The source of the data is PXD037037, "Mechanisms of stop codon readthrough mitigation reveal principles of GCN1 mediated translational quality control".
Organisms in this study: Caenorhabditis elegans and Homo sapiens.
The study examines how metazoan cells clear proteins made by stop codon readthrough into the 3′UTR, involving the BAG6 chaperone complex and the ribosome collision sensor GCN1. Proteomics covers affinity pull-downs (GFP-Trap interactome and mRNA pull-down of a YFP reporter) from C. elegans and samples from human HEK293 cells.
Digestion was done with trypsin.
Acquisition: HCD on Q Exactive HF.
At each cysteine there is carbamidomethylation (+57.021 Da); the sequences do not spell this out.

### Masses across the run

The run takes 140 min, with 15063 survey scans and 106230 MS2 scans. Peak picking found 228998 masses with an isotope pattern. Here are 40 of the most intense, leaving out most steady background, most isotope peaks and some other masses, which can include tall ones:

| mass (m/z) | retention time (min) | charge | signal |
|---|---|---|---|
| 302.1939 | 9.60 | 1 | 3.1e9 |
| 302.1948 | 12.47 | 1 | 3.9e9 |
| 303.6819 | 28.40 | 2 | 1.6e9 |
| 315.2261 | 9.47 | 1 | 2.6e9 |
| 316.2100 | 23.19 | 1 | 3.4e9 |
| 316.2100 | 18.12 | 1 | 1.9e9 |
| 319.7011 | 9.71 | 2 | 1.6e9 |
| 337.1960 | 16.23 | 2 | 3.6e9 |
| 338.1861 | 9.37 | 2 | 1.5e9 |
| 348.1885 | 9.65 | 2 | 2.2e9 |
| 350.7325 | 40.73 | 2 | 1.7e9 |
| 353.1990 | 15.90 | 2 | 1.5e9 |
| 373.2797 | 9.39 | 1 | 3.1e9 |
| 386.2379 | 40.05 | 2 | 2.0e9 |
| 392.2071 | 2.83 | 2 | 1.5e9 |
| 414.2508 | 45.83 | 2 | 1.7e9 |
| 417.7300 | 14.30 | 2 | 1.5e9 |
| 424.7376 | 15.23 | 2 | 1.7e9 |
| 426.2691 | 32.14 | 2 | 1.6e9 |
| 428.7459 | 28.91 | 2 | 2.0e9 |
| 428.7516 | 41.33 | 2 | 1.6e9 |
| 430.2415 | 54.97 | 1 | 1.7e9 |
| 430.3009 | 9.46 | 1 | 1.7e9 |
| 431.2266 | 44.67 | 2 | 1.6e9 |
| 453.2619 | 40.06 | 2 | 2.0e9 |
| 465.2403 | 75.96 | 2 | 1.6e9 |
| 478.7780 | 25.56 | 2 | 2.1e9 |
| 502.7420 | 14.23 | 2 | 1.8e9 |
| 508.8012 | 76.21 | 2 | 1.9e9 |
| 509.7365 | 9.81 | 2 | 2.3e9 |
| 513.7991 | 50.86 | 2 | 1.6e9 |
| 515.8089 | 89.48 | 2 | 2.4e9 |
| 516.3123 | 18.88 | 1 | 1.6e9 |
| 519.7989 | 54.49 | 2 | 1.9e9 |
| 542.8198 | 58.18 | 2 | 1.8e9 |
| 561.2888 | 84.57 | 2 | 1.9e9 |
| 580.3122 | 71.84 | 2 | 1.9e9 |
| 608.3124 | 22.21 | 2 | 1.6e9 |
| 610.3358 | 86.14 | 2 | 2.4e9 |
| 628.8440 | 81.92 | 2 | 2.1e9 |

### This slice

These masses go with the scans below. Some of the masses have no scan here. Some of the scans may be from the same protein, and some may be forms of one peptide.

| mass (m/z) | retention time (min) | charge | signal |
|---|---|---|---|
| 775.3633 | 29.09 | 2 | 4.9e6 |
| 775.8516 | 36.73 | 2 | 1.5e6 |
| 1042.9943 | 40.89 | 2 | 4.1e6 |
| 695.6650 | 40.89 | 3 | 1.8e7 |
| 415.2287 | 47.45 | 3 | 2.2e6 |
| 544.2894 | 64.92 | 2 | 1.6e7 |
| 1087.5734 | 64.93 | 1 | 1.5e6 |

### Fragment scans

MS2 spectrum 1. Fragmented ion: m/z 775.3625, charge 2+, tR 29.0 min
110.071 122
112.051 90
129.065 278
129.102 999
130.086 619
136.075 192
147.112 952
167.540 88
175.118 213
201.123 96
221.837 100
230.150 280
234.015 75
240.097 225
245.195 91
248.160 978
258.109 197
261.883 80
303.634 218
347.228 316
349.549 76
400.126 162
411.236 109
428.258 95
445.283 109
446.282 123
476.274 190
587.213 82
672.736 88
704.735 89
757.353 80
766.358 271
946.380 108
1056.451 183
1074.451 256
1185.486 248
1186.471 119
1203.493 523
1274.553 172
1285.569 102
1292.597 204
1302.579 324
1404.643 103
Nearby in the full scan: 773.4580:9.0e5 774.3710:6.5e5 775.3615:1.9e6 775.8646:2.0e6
Proposed sequence: EQCEERIEEVTK
Confidence: fairly high, 90%
Fragment ions:
147.112: y1+
248.160: y2+
347.228: y3+
476.274: y4+
258.109: b2+
1074.451: b8+
1203.493: b9+
129.102: y1-H2O+
130.086: y1-NH3+
230.150: y2-H2O+
240.097: b2-H2O+
400.126: b3-H2O+
1056.451: b8-H2O+
1185.486: b9-H2O+
1186.471: b9-NH3+
766.358: precursor-H2O++
201.123: internal VT

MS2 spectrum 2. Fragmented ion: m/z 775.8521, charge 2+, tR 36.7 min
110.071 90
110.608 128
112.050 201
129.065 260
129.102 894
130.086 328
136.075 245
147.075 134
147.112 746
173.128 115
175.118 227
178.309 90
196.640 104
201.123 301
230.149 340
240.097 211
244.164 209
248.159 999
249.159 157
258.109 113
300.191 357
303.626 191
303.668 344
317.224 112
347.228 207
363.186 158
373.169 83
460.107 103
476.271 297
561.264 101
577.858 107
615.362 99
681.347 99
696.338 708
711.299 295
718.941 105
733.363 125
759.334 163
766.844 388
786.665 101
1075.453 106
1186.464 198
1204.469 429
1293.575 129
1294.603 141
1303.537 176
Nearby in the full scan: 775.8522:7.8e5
Proposed sequence: none found

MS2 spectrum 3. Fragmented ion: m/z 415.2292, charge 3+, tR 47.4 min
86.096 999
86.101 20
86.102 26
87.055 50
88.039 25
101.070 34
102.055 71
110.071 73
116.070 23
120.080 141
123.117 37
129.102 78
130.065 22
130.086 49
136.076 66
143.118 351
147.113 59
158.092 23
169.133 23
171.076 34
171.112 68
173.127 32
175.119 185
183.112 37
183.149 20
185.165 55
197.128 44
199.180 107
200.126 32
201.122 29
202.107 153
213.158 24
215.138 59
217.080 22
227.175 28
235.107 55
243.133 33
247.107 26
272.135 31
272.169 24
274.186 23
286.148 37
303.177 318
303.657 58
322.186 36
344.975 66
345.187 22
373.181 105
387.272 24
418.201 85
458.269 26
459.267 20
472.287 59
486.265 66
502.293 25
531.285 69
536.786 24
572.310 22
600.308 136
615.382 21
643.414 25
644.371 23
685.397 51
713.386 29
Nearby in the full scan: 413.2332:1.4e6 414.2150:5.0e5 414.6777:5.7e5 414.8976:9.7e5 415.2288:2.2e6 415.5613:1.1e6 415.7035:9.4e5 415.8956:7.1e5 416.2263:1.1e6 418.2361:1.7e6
Proposed sequence: RDTINLLDQR
Confidence: high, 99%
Fragment ions:
175.119: y1+
303.177: y2+
418.201: y3+
531.285: y4+
644.371: y5+
272.135: b2+
373.181: b3+
486.265: b4+
600.308: b5+
713.386: b6+
158.092: y1-NH3+
286.148: y2-NH3+
345.187: a3+
458.269: a4+
572.310: a5+
685.397: a6+
197.128: internal TI-H2O
199.180: internal LL-CO
215.138: internal TI
217.080: internal DT
227.175: internal LL
86.096: imm L/I
87.055: imm N
88.039: imm D
101.070: imm Q

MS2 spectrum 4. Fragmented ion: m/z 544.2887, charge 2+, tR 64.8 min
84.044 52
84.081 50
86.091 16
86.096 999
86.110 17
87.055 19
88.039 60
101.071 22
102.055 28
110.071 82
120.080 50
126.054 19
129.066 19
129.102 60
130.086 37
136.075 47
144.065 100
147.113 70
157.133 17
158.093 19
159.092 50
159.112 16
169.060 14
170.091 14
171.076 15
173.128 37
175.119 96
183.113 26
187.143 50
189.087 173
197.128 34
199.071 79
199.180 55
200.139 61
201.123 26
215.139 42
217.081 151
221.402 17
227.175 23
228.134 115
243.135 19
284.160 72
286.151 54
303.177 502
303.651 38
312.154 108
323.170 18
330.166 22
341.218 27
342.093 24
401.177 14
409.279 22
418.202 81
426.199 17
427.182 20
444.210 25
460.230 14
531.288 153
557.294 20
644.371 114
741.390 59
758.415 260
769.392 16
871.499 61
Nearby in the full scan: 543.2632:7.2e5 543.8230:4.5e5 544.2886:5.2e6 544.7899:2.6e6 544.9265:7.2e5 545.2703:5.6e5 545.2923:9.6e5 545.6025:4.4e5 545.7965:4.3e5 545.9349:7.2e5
Relative to scan 3, the neutral mass is about 156.10 Da lighter. Shared peaks include that scan's y1+, y2+, y3+, y4+ and y5+. Shifted by that mass: scan 3's b3+ to 217.081 (b2+ here), b4+ to 330.166 (b3+ here), b5+ to 444.210 (b4+ here), b6+ to 557.294 (b5+ here).
Proposed sequence: DTINLLDQR
Confidence: high, 99%
Fragment ions:
175.119: y1+
303.177: y2+
418.202: y3+
531.288: y4+
644.371: y5+
758.415: y6+
871.499: y7+
217.081: b2+
330.166: b3+
444.210: b4+
557.294: b5+
158.093: y1-NH3+
286.151: y2-NH3+
401.177: y3-NH3+
741.390: y6-NH3+
199.071: b2-H2O+
312.154: b3-H2O+
426.199: b4-H2O+
427.182: b4-NH3+
88.039: a1+
189.087: a2+
187.143: internal TI-CO
197.128: internal TI-H2O
199.180: internal LL-CO
200.139: internal IN-CO
215.139: internal TI
227.175: internal LL
228.134: internal IN
341.218: internal INL
84.044: imm Q-NH3
86.096: imm L/I
87.055: imm N
101.071: imm Q

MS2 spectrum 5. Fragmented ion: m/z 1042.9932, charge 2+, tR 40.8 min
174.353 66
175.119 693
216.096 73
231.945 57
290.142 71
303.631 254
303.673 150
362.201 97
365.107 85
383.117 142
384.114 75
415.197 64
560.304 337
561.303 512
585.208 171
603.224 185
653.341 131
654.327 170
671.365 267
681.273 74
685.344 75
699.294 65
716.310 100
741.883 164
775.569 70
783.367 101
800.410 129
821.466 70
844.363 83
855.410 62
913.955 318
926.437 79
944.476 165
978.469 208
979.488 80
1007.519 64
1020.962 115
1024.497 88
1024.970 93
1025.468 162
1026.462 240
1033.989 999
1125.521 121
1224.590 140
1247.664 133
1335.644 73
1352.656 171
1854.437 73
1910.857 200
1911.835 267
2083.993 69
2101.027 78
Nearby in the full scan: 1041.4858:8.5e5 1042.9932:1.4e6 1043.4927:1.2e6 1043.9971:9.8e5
Proposed sequence: EETNEIQVVNEEPQRDR
Confidence: high, 99%
Fragment ions:
175.119: y1+
290.142: y2+
671.365: y5+
800.410: y6+
685.344: y11++
741.883: y12++
913.955: y15++
978.469: y16++
603.224: b5+
716.310: b6+
844.363: b7+
1910.857: b16+
653.341: y5-H2O+
654.327: y5-NH3+
783.367: y6-NH3+
1026.462: y8-NH3+
1125.521: y9-NH3+
1224.590: y10-NH3+
1352.656: y11-NH3+
585.208: b5-H2O+
699.294: b6-NH3+
1024.497: b9-H2O+
1025.468: b9-NH3+
1033.989: precursor-H2O++
216.096: internal TN

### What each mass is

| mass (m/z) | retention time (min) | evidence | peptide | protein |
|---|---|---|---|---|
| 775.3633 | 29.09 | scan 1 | EQCEERIEEVTK | GOLM1 |
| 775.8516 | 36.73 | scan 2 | no label | - |
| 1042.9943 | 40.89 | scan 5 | EETNEIQVVNEEPQRDR | GOLM1 |
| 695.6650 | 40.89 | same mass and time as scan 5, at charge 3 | EETNEIQVVNEEPQRDR | GOLM1 |
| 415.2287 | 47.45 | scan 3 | RDTINLLDQR | GOLM1 |
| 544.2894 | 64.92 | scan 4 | DTINLLDQR | GOLM1 |
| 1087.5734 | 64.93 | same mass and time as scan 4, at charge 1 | DTINLLDQR | GOLM1 |

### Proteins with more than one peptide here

- Scans 1, 3, 4 and 5: 4 peptides of Golgi membrane protein 1 (GOLM1, Q8NBJ4, Homo sapiens). These scans cover residues 168-179, 253-269 and 385-394 of its 401 residues.